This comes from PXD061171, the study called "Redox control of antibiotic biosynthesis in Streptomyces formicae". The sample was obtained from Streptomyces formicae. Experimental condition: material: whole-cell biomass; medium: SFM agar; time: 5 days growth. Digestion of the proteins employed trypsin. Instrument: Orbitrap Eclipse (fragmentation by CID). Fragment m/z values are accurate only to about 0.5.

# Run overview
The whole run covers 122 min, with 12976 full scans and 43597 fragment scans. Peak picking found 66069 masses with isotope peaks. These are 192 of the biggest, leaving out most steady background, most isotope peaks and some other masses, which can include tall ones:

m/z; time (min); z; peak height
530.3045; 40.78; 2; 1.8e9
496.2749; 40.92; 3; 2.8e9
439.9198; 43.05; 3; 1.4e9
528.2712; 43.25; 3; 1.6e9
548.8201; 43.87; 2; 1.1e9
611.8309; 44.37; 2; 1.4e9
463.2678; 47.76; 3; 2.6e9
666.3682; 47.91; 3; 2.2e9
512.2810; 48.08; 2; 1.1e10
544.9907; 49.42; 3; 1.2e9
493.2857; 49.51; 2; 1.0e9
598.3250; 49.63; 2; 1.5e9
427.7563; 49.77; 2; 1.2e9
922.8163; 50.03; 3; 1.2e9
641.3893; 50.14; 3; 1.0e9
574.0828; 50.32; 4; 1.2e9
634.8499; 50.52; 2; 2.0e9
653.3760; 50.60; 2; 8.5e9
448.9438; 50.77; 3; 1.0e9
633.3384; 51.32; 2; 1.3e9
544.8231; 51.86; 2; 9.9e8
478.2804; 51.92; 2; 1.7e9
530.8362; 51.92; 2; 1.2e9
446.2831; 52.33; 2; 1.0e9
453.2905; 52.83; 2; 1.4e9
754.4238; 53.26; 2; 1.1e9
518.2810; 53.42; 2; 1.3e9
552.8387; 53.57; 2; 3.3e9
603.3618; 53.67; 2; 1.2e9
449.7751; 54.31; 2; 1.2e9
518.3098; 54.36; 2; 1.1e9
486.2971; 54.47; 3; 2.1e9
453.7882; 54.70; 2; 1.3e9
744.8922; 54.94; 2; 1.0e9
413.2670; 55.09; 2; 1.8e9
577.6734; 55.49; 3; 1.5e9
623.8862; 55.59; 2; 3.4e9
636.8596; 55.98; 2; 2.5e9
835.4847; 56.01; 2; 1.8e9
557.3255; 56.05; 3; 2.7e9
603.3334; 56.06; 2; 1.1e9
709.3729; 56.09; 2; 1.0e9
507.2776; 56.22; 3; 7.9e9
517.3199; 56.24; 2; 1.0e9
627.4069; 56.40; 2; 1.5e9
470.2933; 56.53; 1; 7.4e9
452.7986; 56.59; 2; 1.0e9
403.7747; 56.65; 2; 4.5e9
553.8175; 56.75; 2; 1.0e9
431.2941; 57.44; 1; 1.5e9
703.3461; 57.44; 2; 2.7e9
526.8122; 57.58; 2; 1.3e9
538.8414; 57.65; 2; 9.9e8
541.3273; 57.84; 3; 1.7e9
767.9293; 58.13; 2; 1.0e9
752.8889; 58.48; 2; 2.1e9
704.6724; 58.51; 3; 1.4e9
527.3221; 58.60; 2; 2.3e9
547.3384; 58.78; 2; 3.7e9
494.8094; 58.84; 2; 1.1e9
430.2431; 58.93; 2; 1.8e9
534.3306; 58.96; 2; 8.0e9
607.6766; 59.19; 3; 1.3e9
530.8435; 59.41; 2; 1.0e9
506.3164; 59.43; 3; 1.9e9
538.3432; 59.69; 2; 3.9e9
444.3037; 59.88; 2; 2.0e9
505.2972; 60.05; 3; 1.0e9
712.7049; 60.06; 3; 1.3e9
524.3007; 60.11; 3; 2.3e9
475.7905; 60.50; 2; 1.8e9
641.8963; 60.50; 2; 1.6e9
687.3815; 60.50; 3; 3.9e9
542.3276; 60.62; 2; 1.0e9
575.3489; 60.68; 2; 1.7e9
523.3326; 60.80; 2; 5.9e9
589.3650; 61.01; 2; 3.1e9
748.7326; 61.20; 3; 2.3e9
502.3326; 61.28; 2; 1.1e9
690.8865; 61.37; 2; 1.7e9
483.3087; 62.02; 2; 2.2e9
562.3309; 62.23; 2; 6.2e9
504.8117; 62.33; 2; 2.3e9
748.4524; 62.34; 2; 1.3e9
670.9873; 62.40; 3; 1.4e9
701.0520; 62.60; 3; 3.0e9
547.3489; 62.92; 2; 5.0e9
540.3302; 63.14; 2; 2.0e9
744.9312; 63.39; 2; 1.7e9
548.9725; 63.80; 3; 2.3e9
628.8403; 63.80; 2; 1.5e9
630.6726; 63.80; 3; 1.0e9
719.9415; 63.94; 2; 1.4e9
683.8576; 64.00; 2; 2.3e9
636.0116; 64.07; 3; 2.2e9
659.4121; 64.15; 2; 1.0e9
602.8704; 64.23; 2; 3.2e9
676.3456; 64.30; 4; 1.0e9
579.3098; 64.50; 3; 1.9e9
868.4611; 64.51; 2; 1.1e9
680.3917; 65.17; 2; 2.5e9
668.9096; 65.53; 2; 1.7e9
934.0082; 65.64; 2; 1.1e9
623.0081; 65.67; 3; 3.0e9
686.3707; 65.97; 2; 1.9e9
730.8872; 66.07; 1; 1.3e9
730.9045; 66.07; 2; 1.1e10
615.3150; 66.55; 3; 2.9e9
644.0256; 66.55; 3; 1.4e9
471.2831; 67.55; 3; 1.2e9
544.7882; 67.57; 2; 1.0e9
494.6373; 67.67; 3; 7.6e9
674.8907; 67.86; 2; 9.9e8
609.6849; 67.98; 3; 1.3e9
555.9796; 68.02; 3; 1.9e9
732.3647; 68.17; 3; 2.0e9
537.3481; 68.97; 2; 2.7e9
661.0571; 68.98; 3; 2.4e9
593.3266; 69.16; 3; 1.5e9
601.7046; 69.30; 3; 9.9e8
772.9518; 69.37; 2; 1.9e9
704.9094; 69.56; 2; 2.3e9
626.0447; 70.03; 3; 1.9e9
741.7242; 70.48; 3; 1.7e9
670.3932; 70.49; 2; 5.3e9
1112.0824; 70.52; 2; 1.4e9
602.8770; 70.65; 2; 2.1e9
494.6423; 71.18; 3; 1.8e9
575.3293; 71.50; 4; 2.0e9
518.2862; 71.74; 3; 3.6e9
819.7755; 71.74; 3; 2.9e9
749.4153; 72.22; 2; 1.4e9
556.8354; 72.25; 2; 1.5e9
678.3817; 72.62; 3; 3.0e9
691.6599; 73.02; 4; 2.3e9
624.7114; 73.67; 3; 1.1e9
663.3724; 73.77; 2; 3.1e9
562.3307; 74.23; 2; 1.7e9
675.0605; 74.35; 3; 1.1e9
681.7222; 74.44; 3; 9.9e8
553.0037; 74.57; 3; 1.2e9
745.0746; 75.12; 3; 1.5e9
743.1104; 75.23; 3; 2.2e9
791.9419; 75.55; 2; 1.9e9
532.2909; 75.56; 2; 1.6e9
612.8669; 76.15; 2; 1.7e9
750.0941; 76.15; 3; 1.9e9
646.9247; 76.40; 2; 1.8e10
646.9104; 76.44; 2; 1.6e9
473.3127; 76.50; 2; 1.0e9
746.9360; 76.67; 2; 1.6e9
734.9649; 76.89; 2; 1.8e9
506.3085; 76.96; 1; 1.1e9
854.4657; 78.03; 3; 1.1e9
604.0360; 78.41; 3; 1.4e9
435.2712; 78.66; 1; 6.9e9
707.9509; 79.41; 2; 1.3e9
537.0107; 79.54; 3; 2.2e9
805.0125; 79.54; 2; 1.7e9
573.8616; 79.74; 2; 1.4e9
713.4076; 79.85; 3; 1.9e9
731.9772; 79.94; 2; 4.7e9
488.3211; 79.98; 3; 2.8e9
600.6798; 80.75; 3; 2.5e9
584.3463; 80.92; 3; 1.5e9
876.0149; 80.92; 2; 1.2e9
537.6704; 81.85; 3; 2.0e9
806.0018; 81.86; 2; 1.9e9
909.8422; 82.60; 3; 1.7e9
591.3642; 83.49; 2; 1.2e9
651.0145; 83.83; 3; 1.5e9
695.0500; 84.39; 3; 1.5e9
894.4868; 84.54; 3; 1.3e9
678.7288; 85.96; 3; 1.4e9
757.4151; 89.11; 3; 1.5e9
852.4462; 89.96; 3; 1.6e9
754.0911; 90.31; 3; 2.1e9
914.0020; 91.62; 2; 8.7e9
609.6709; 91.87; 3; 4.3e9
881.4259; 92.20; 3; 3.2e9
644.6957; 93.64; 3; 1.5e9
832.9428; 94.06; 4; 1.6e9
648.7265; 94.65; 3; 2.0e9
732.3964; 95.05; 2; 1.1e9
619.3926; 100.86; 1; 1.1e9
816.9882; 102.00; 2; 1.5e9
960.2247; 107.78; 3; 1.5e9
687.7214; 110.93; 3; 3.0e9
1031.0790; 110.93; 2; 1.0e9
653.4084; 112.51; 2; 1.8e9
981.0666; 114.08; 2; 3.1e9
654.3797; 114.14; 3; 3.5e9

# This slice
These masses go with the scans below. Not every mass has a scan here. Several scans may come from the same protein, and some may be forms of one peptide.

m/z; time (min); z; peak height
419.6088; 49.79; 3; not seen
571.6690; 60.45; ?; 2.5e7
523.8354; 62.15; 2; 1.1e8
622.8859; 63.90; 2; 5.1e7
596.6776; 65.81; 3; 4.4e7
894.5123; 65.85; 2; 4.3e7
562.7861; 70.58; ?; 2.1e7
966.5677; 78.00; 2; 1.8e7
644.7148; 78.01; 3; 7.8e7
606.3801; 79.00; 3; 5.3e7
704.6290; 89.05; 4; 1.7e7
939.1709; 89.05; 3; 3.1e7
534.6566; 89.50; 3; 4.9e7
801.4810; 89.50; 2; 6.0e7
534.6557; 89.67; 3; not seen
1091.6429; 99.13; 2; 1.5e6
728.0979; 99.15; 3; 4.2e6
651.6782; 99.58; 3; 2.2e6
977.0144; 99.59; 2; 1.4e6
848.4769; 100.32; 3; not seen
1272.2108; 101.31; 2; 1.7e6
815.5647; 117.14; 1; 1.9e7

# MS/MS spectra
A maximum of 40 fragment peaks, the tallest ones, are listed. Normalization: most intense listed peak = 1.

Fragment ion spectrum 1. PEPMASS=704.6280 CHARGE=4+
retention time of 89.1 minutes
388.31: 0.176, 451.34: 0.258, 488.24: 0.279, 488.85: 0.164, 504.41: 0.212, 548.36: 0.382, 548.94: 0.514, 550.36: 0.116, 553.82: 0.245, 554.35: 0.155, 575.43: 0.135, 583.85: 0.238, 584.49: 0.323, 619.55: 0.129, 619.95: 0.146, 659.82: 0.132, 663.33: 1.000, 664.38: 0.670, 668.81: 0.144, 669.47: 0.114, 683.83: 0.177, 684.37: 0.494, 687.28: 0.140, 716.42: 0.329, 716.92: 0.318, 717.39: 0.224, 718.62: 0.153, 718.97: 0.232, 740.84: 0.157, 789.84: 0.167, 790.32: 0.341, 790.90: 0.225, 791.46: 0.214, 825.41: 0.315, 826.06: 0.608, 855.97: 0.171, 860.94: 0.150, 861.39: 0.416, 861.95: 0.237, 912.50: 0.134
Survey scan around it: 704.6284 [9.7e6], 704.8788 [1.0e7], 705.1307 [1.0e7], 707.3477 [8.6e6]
Call: (tmtpro)-DQSAESALETLEAAK(tmtpro)PYLDR
Posterior probability: 90%
Next best: n/a
Peak assignments: b2+ 548.36, y7++ 583.85, y8++ 619.55, y5+ 663.33, b10++ 668.81, b11-H2O++ 716.42, y10++ 740.84, b12++ 790.32, y11++ 790.90, b13++ 825.41, y12++ 855.97, b14++ 861.39, y13++ 912.50

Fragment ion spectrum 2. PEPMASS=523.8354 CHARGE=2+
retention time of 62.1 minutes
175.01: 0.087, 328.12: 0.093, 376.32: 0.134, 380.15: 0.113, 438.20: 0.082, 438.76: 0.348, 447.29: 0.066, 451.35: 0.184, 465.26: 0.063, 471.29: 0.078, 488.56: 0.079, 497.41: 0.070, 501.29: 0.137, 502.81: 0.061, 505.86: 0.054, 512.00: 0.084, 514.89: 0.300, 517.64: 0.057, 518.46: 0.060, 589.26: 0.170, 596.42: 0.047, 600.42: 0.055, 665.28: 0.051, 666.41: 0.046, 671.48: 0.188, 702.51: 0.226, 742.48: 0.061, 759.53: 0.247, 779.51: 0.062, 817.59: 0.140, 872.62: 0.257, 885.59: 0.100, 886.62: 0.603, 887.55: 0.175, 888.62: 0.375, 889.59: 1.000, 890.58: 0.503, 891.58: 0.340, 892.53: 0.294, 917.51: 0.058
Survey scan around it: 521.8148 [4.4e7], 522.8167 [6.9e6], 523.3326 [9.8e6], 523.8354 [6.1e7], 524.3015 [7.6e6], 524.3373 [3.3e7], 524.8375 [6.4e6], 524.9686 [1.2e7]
Call: (tmtpro)-AAAALGLR
Posterior probability: 99%
Next best: n/a
Peak assignments: b1+ 376.32, b2+ 447.29, prec-H2O++ 514.89, b3+ 518.46, y6+ 600.42, y7+ 671.48, b5+ 702.51, b6-NH3+ 742.48, b6+ 759.53, b7+ 872.62

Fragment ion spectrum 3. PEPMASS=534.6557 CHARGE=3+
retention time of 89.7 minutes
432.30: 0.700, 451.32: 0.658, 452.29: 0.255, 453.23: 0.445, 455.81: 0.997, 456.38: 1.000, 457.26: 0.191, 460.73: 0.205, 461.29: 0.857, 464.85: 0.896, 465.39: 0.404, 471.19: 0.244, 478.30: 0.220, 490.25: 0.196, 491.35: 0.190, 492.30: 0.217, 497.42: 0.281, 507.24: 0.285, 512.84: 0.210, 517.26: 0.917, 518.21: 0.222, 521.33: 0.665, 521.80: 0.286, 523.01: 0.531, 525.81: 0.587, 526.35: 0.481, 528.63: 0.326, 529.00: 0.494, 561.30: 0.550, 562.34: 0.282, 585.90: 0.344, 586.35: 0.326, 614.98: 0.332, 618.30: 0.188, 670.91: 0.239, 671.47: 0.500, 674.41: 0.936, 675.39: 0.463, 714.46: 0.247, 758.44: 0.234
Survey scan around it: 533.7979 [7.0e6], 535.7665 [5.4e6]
Call: (tmtpro)-GVPIGTVIEGLSR
Posterior probability: 99%
Next best: n/a
Peak assignments: y4+ 432.30, b2+ 461.29, b7++ 464.85, b8++ 521.33, y10++ 523.01, prec-H2O+++ 529.00, y5+ 561.30, b9++ 585.90, b11++ 670.91, b4+ 671.47, y6+ 674.41, y6+ M+1 675.39, b12++ 714.46

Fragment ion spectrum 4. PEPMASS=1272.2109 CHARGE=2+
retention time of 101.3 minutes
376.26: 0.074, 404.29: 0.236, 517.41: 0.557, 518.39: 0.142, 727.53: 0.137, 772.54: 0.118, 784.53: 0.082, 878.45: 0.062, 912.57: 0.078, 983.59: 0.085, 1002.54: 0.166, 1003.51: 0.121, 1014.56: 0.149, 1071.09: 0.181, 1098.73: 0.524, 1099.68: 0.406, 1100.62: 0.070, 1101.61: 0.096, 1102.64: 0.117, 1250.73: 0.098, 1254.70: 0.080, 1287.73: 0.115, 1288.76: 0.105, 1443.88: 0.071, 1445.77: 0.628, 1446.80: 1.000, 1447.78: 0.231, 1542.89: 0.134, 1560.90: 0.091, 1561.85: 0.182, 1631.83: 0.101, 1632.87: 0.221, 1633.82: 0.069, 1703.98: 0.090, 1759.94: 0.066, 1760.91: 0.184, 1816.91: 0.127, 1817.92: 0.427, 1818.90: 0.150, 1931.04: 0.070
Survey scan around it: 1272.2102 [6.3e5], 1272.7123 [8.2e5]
Call: (tmtpro)-VLPLGGAADGTWVTETAAVAALR
Posterior probability: 99%
Next best: n/a
Peak assignments: a1+ 376.26, b1+ 404.29, b2+ 517.41, b2+ M+1 518.39, b4+ 727.53, y8+ 772.54, b5+ 784.53, b7+ 912.57, b8+ 983.59, y10+ 1002.54, y10+ M+1 1003.51, b9+ 1098.73, b9+ M+1 1099.68, y11+ 1101.61, y12+ 1287.73, y12+ M+1 1288.76, y14+ 1445.77, y15-H2O+ 1542.89, y15+ 1560.90, y16+ 1631.83, y18+ 1759.94, y19+ 1816.91

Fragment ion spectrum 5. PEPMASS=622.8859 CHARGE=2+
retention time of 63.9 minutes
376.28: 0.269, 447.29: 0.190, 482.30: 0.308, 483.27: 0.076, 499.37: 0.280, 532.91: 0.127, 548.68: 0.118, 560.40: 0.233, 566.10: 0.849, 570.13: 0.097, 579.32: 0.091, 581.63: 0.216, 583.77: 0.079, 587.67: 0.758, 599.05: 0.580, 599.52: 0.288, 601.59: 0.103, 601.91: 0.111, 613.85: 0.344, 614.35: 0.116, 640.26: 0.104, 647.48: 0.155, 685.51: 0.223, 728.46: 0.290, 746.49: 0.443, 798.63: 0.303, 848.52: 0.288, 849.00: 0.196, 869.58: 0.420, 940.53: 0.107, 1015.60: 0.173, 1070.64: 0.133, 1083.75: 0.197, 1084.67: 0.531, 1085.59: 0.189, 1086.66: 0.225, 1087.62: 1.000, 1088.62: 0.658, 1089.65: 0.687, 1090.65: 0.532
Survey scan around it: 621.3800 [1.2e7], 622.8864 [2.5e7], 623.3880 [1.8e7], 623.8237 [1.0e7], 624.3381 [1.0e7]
Call: (tmtpro)-AALSVPGVAR
Posterior probability: 99%
Next best: n/a
Peak assignments: b1+ 376.28, b2+ 447.29, y5+ 499.37, b3+ 560.40, prec-H2O++ 613.85, b4+ 647.48, y7+ 685.51, b5-H2O+ 728.46, b5+ 746.49, y8+ 798.63, y9+ 869.58, b9+ 1070.64

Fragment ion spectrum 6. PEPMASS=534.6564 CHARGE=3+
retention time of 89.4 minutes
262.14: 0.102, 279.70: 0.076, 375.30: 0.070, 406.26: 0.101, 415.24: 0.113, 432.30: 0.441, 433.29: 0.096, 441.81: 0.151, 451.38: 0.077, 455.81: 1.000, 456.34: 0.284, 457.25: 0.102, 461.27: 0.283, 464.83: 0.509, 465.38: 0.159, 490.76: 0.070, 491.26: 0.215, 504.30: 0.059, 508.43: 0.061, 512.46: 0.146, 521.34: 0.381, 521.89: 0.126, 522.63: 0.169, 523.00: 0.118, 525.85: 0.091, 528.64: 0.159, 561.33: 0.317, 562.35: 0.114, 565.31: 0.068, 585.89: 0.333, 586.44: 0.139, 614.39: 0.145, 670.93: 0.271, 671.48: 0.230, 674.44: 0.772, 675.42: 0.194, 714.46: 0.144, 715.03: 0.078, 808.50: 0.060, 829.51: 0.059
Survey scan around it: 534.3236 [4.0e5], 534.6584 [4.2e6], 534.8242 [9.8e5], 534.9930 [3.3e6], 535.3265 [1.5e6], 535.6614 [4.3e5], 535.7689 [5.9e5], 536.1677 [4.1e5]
Same precursor as scan 3 and at about the same time. Shared peaks include that scan's b7++, b8++, b9++, b11++, b12++, y4+, y5+ and y6+.
Call: (tmtpro)-GVPIGTVIEGLSR
Posterior probability: 99%
Next best: n/a
Peak assignments: y2+ 262.14, b3++ 279.70, y3+ 375.30, b6-H2O++ 406.26, b6++ or y4-NH3+ 415.24, y4+ 432.30, y4+ M+1 433.29, b7-H2O++ 455.81, b2+ 461.27, b7++ 464.83, b8-H2O++ 512.46, b8++ 521.34, prec-H2O+++ 528.64, y5+ 561.33, y5+ M+1 562.35, b9++ 585.89, b10++ 614.39, b11++ 670.93, b4+ 671.48, y6+ 674.44, y6+ M+1 675.42, b12++ 714.46, b6+ 829.51

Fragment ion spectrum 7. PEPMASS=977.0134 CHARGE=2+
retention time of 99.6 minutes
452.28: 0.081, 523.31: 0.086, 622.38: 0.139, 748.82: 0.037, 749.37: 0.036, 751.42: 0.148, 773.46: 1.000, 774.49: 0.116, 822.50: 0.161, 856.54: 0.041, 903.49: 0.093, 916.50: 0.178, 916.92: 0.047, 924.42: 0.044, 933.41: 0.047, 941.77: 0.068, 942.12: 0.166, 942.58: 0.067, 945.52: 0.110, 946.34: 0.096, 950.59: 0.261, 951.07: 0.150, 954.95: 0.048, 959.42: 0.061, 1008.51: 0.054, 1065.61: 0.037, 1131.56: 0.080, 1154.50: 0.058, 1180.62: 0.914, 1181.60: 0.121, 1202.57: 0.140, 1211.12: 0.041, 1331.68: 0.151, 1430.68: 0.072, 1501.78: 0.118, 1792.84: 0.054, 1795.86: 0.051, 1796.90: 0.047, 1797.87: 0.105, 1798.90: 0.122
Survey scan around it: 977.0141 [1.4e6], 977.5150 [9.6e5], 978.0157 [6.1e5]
Call: (tmtpro)-FAVEAWGDPLTTWR
Posterior probability: 99%
Next best: n/a
Peak assignments: b1+ 452.28, b2+ 523.31, b3+ 622.38, b4+ 751.42, y6+ 773.46, y6+ M+1 774.49, b5+ 822.50, y8+ 945.52, b6+ 1008.51, b7+ 1065.61, y9+ 1131.56, b8+ 1180.62, b8+ M+1 1181.60, y10+ 1202.57, y11+ 1331.68, y12+ 1430.68, y13+ 1501.78

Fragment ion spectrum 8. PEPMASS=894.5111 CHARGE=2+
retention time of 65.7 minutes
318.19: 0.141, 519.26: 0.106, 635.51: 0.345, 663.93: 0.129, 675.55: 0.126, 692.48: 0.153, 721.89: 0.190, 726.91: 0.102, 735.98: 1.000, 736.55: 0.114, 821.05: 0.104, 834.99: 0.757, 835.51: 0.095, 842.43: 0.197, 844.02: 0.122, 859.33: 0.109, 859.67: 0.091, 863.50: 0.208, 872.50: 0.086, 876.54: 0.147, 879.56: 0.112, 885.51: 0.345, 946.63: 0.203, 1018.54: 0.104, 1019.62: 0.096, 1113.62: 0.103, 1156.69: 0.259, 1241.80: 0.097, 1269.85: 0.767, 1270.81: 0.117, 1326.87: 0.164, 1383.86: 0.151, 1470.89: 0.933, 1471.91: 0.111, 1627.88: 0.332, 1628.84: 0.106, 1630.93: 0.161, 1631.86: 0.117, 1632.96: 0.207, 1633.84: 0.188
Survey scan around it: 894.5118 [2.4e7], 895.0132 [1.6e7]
Call: (tmtpro)-TLRPSSPLIGGSPTT
Posterior probability: 98%
Next best: n/a
Peak assignments: y3+ 318.19, y6+ 519.26, y13++ or b9++ 635.51, b10++ 663.93, b3+ 675.55, b12++ 735.98, b14++ 834.99, y9+ 842.43, b5+ 859.67, prec-H2O++ 885.51, b6+ 946.63, y12+ 1113.62, b8+ 1156.69, a9+ 1241.80, b9+ or y13+ 1269.85, b10+ 1326.87, b11+ 1383.86, b12+ 1470.89, b12+ M+1 1471.91

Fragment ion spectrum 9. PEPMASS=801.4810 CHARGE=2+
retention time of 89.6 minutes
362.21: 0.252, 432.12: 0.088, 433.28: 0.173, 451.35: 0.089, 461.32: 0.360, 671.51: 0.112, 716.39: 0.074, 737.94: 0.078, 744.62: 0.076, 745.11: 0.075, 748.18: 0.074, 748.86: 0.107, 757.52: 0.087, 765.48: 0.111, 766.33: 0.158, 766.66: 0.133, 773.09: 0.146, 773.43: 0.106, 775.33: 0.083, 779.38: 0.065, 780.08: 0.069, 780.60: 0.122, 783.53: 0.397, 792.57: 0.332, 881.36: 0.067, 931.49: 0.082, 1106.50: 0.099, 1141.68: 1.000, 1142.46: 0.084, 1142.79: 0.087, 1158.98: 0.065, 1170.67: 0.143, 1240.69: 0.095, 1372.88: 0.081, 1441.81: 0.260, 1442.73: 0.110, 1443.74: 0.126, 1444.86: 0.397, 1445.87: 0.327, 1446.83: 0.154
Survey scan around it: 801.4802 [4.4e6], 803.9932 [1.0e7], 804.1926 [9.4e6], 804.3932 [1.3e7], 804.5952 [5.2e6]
The same neutral mass as scan 6, in a different charge state and at about the same time. The peaks in common include scan 6's b2+, b4+ and y4+.
Call: (tmtpro)-GVPIGTVIEGLSR
Posterior probability: 90%
Next best: n/a
Peak assignments: b1+ 362.21, y4+ 432.12, a2+ 433.28, b2+ 461.32, b4+ 671.51, y7+ 773.43, prec-H2O++ 792.57, y9+ 931.49, y11+ 1141.68, b9+ 1170.67, y12+ 1240.69

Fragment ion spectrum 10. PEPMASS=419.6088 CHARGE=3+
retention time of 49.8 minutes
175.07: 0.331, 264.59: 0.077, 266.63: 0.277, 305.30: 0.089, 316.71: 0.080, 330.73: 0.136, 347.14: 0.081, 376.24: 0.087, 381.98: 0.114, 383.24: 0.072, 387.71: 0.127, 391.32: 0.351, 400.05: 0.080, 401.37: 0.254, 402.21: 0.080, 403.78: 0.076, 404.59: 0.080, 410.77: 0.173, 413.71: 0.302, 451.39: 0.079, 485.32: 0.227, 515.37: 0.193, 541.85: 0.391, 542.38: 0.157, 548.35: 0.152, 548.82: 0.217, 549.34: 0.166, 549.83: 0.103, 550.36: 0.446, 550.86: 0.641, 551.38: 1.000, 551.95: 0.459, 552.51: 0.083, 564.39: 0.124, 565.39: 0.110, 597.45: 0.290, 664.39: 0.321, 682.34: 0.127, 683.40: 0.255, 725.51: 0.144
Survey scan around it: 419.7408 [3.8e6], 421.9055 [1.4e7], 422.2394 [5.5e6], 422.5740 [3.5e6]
Call: (tmtpro)-ARQPVLLR
Posterior probability: 98%
Next best: n/a
Peak assignments: y1+ 175.07, b2++ 266.63, b3++ 330.73, b1+ 376.24, y3-H2O+ 383.24, y3+ 401.37, y3+ M+1 402.21, prec-H2O+++ 413.71, b6++ 485.32, b2-NH3+ 515.37, b7++ 541.85, y5+ 597.45, y6+ 725.51

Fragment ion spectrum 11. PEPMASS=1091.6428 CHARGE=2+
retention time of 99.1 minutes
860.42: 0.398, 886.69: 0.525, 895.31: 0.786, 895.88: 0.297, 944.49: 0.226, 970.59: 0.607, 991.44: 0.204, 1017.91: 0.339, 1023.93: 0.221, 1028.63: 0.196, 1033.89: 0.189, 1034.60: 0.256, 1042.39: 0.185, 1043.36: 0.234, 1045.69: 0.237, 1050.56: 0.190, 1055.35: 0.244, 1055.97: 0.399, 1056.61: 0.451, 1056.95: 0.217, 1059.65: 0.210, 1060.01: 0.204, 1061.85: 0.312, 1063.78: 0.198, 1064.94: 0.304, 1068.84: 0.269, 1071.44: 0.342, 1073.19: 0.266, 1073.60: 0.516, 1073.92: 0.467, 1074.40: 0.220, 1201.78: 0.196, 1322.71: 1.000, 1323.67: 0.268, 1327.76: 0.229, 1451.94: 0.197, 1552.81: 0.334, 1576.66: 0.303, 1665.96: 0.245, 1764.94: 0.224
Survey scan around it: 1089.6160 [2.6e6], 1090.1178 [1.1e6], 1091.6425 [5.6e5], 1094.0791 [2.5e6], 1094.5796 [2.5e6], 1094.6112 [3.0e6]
Call: (tmtpro)-LVLTEPGAELPSALAGLAR
Posterior probability: 80%
Next best: n/a
Peak assignments: b5+ 860.42, y14+ 1322.71, y14+ M+1 1323.67, b10+ 1327.76, y15+ 1451.94, y16+ 1552.81, y17+ 1665.96, y18+ 1764.94

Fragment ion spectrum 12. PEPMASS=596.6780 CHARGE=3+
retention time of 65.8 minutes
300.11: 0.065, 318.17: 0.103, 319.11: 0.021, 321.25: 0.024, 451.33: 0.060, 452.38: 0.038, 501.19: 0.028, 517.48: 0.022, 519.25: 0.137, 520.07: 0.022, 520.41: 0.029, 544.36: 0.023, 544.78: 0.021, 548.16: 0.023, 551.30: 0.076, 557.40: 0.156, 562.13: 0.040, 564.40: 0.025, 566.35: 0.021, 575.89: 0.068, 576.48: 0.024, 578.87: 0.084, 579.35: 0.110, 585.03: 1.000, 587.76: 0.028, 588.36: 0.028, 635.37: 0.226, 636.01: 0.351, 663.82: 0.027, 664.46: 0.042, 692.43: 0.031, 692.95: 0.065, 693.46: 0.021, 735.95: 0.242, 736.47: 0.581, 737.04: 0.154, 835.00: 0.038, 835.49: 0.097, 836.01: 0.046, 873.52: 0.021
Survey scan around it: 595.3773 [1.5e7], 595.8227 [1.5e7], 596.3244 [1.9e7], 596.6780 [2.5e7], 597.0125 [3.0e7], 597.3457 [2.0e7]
The same neutral mass as scan 8, at another charge and at about the same time. Shared peaks include that scan's b12++, b14++ and y3+.
Call: (tmtpro)-TLRPSSPLIGGSPTT
Posterior probability: 99%
Next best: n/a
Peak assignments: y3-H2O+ 300.11, y3+ 318.17, y6+ or b2+ 519.25, b8++ 579.35, y13++ or b9++ 635.37, b12++ 735.95, b14++ 835.00

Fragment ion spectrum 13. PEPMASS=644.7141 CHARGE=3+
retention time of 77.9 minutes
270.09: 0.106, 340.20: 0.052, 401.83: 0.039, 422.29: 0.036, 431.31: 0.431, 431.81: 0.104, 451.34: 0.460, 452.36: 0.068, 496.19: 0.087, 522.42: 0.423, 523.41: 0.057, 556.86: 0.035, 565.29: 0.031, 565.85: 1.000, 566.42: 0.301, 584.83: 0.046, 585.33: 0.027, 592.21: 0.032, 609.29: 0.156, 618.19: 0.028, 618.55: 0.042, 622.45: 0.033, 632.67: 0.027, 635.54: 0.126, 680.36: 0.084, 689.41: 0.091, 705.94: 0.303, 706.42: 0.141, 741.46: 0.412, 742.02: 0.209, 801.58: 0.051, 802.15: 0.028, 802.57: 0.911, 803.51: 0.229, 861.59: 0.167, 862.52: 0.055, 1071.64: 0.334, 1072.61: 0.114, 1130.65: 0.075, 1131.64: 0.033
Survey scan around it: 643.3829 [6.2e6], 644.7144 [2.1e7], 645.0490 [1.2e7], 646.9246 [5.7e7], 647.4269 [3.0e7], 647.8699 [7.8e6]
Call: (tmtpro)-IAEALPGDPELAK(tmtpro)
Posterior probability: 99%
Next best: n/a
Peak assignments: b5++ 401.83, y5++ 431.31, y1+ 451.34, y1+ M+1 452.36, y2+ 522.42, y2+ M+1 523.41, y8-H2O++ 556.86, y8++ 565.85, b9++ 584.83, y9++ 622.45, y3+ 635.54, b4+ 689.41, b11++ 705.94, b12++ 741.46, b5+ 802.57, b5+ M+1 803.51, y5+ 861.59, y5+ M+1 862.52, b8+ 1071.64, b8+ M+1 1072.61, y8+ 1130.65, y8+ M+1 1131.64

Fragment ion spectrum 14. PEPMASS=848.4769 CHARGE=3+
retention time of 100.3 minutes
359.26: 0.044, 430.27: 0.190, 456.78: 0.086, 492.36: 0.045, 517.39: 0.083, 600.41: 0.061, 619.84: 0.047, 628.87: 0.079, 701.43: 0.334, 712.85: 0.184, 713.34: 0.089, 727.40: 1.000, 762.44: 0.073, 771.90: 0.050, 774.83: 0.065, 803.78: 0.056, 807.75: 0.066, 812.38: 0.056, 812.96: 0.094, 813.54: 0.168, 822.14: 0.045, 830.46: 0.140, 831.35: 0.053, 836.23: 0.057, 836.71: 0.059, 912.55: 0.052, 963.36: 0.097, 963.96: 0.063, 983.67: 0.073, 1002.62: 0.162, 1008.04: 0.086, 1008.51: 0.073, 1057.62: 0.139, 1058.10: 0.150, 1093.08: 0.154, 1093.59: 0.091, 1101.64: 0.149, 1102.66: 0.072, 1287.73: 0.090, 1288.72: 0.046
Same neutral mass as scan 4, in a different charge state. The peaks in common include that scan's b2+, b4+, b7+, b8+, y10+, y11+ and y12+.
Call: (tmtpro)-VLPLGGAADGTWVTETAAVAALR
Posterior probability: 90%
Next best: n/a
Peak assignments: y3+ 359.26, y4+ 430.27, b7++ 456.78, b8++ 492.36, b2+ 517.39, y6+ 600.41, b11-H2O++ 619.84, b11++ 628.87, b12-H2O++ 712.85, b4+ 727.40, b13-H2O++ 762.44, b14-H2O++ 812.96, b14++ 822.14, b7+ 912.55, b8+ 983.67, y10+ 1002.62, b18++ 1008.04, b19++ 1057.62, b20++ 1093.08, y11+ 1101.64, y11+ M+1 1102.66, y12+ 1287.73, y12+ M+1 1288.72

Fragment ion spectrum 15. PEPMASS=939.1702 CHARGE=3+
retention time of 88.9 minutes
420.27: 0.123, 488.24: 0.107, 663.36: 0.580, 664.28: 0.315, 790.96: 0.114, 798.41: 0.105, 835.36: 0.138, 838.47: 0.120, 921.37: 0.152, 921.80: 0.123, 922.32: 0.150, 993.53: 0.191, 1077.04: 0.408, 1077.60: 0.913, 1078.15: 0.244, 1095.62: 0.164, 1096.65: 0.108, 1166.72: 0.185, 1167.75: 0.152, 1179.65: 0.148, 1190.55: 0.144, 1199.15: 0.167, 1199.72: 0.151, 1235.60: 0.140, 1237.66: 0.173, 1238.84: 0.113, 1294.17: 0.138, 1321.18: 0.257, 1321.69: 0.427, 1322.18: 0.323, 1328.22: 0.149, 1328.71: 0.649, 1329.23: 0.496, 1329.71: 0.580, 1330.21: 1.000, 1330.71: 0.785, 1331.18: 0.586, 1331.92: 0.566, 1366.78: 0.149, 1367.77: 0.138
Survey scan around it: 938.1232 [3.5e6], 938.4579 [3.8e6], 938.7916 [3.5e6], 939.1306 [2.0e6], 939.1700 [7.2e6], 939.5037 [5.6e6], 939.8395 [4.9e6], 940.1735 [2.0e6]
Call: (tmtpro)-DQSAESALETLEAAK(tmtpro)PYLDR
Posterior probability: 99%
Next best: n/a
Peak assignments: b1+ 420.27, y5+ 663.36, y5+ M+1 664.28, y11++ 790.96, b5+ 835.36, b7+ 993.53, b15++ 1077.04, y6+ 1095.62, y6+ M+1 1096.65, y7+ 1166.72, y7+ M+1 1167.75, b9+ 1235.60, y8+ 1237.66, y8+ M+1 1238.84, b19++ 1321.69, y9+ 1366.78, y9+ M+1 1367.77

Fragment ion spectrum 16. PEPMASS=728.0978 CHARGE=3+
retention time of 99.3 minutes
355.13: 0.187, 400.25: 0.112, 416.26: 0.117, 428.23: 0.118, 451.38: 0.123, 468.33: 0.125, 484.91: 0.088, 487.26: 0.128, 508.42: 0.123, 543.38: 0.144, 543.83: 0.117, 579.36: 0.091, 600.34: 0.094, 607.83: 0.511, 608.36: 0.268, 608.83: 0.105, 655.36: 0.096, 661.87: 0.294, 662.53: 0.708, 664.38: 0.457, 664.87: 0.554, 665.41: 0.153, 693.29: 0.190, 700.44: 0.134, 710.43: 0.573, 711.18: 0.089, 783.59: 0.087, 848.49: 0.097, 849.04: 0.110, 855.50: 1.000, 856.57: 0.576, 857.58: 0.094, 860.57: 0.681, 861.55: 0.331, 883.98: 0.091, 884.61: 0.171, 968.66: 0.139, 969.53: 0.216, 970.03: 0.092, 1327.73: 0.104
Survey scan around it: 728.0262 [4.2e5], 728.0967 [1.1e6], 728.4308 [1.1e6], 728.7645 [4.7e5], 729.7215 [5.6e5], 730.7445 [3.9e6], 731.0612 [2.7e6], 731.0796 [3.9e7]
Call: (tmtpro)-LVLTEPGAELPSALAGLAR
Posterior probability: 90%
Next best: n/a
Peak assignments: y4+ 416.26, y9++ 428.23, y10++ 484.91, y5+ 487.26, y6+ 600.34, b9++ 607.83, b10-H2O++ 655.36, y14++ 661.87, b10++ 664.87, b14++ 848.49, y9+ 855.50, y9+ M+1 856.57, b5+ 860.57, b5+ M+1 861.55, b15++ 883.98, y10+ 968.66, b17++ 969.53, b10+ 1327.73

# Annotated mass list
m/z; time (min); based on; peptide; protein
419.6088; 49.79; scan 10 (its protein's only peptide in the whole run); (tmtpro)-ARQPVLLR; Putative RNA polymerase ECF-subfamily sigma factor (A0A291QAY4) (rests on one peptide)
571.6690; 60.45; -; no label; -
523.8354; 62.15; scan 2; (tmtpro)-AAAALGLR; Adenine deaminase (A0A291Q7C1)
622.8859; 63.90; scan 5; (tmtpro)-AALSVPGVAR; Nucleopolyhedrovirus P10 family protein (A0A291Q591)
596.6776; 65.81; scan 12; (tmtpro)-TLRPSSPLIGGSPTT; glgE
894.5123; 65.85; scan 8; (tmtpro)-TLRPSSPLIGGSPTT; glgE
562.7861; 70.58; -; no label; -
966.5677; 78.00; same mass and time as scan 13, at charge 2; (tmtpro)-IAEALPGDPELAK(tmtpro); Putative fatty acid synthase (A0A291Q7X1)
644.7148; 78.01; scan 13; (tmtpro)-IAEALPGDPELAK(tmtpro); Putative fatty acid synthase (A0A291Q7X1)
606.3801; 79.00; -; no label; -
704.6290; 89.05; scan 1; (tmtpro)-DQSAESALETLEAAK(tmtpro)PYLDR; Adenine deaminase (A0A291Q7C1)
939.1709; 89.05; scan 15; (tmtpro)-DQSAESALETLEAAK(tmtpro)PYLDR; Adenine deaminase (A0A291Q7C1)
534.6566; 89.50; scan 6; (tmtpro)-GVPIGTVIEGLSR; Adenine deaminase (A0A291Q7C1)
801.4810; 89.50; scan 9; (tmtpro)-GVPIGTVIEGLSR; Adenine deaminase (A0A291Q7C1)
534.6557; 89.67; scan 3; (tmtpro)-GVPIGTVIEGLSR; Adenine deaminase (A0A291Q7C1)
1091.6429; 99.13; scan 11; (tmtpro)-LVLTEPGAELPSALAGLAR (uncertain); Putative fatty acid synthase (A0A291Q7X1), if the peptide is right
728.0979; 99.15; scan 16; (tmtpro)-LVLTEPGAELPSALAGLAR; Putative fatty acid synthase (A0A291Q7X1)
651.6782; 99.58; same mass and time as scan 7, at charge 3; (tmtpro)-FAVEAWGDPLTTWR; glgE
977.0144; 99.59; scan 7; (tmtpro)-FAVEAWGDPLTTWR; glgE
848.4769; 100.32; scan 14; (tmtpro)-VLPLGGAADGTWVTETAAVAALR; Nucleopolyhedrovirus P10 family protein (A0A291Q591)
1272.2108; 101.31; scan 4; (tmtpro)-VLPLGGAADGTWVTETAAVAALR; Nucleopolyhedrovirus P10 family protein (A0A291Q591)
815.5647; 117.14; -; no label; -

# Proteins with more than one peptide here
- Scans 1, 2, 3, 6, 9 and 15: 3 peptides of Adenine deaminase (KY5_2662c, A0A291Q7C1). These scans cover residues 101-113, 135-154 and 178-185 of its 333 residues.
- Scans 4, 5 and 14: 2 peptides of Nucleopolyhedrovirus P10 family protein (KY5_1754, A0A291Q591). These scans cover residues 19-41 and 165-174 of its 240 residues.
- Scans 7, 8 and 12: 2 peptides of Alpha-1,4-glucan:maltose-1-phosphate maltosyltransferase (glgE, A0A291QGE6). These scans cover residues 92-105 and 673-687 of its 687 residues.
- Scans 13 and 16: 2 peptides of Putative fatty acid synthase (KY5_2506, A0A291Q7X1). These scans cover residues 92-110 and 235-247 of its 483 residues. Scan 11 may belong here too.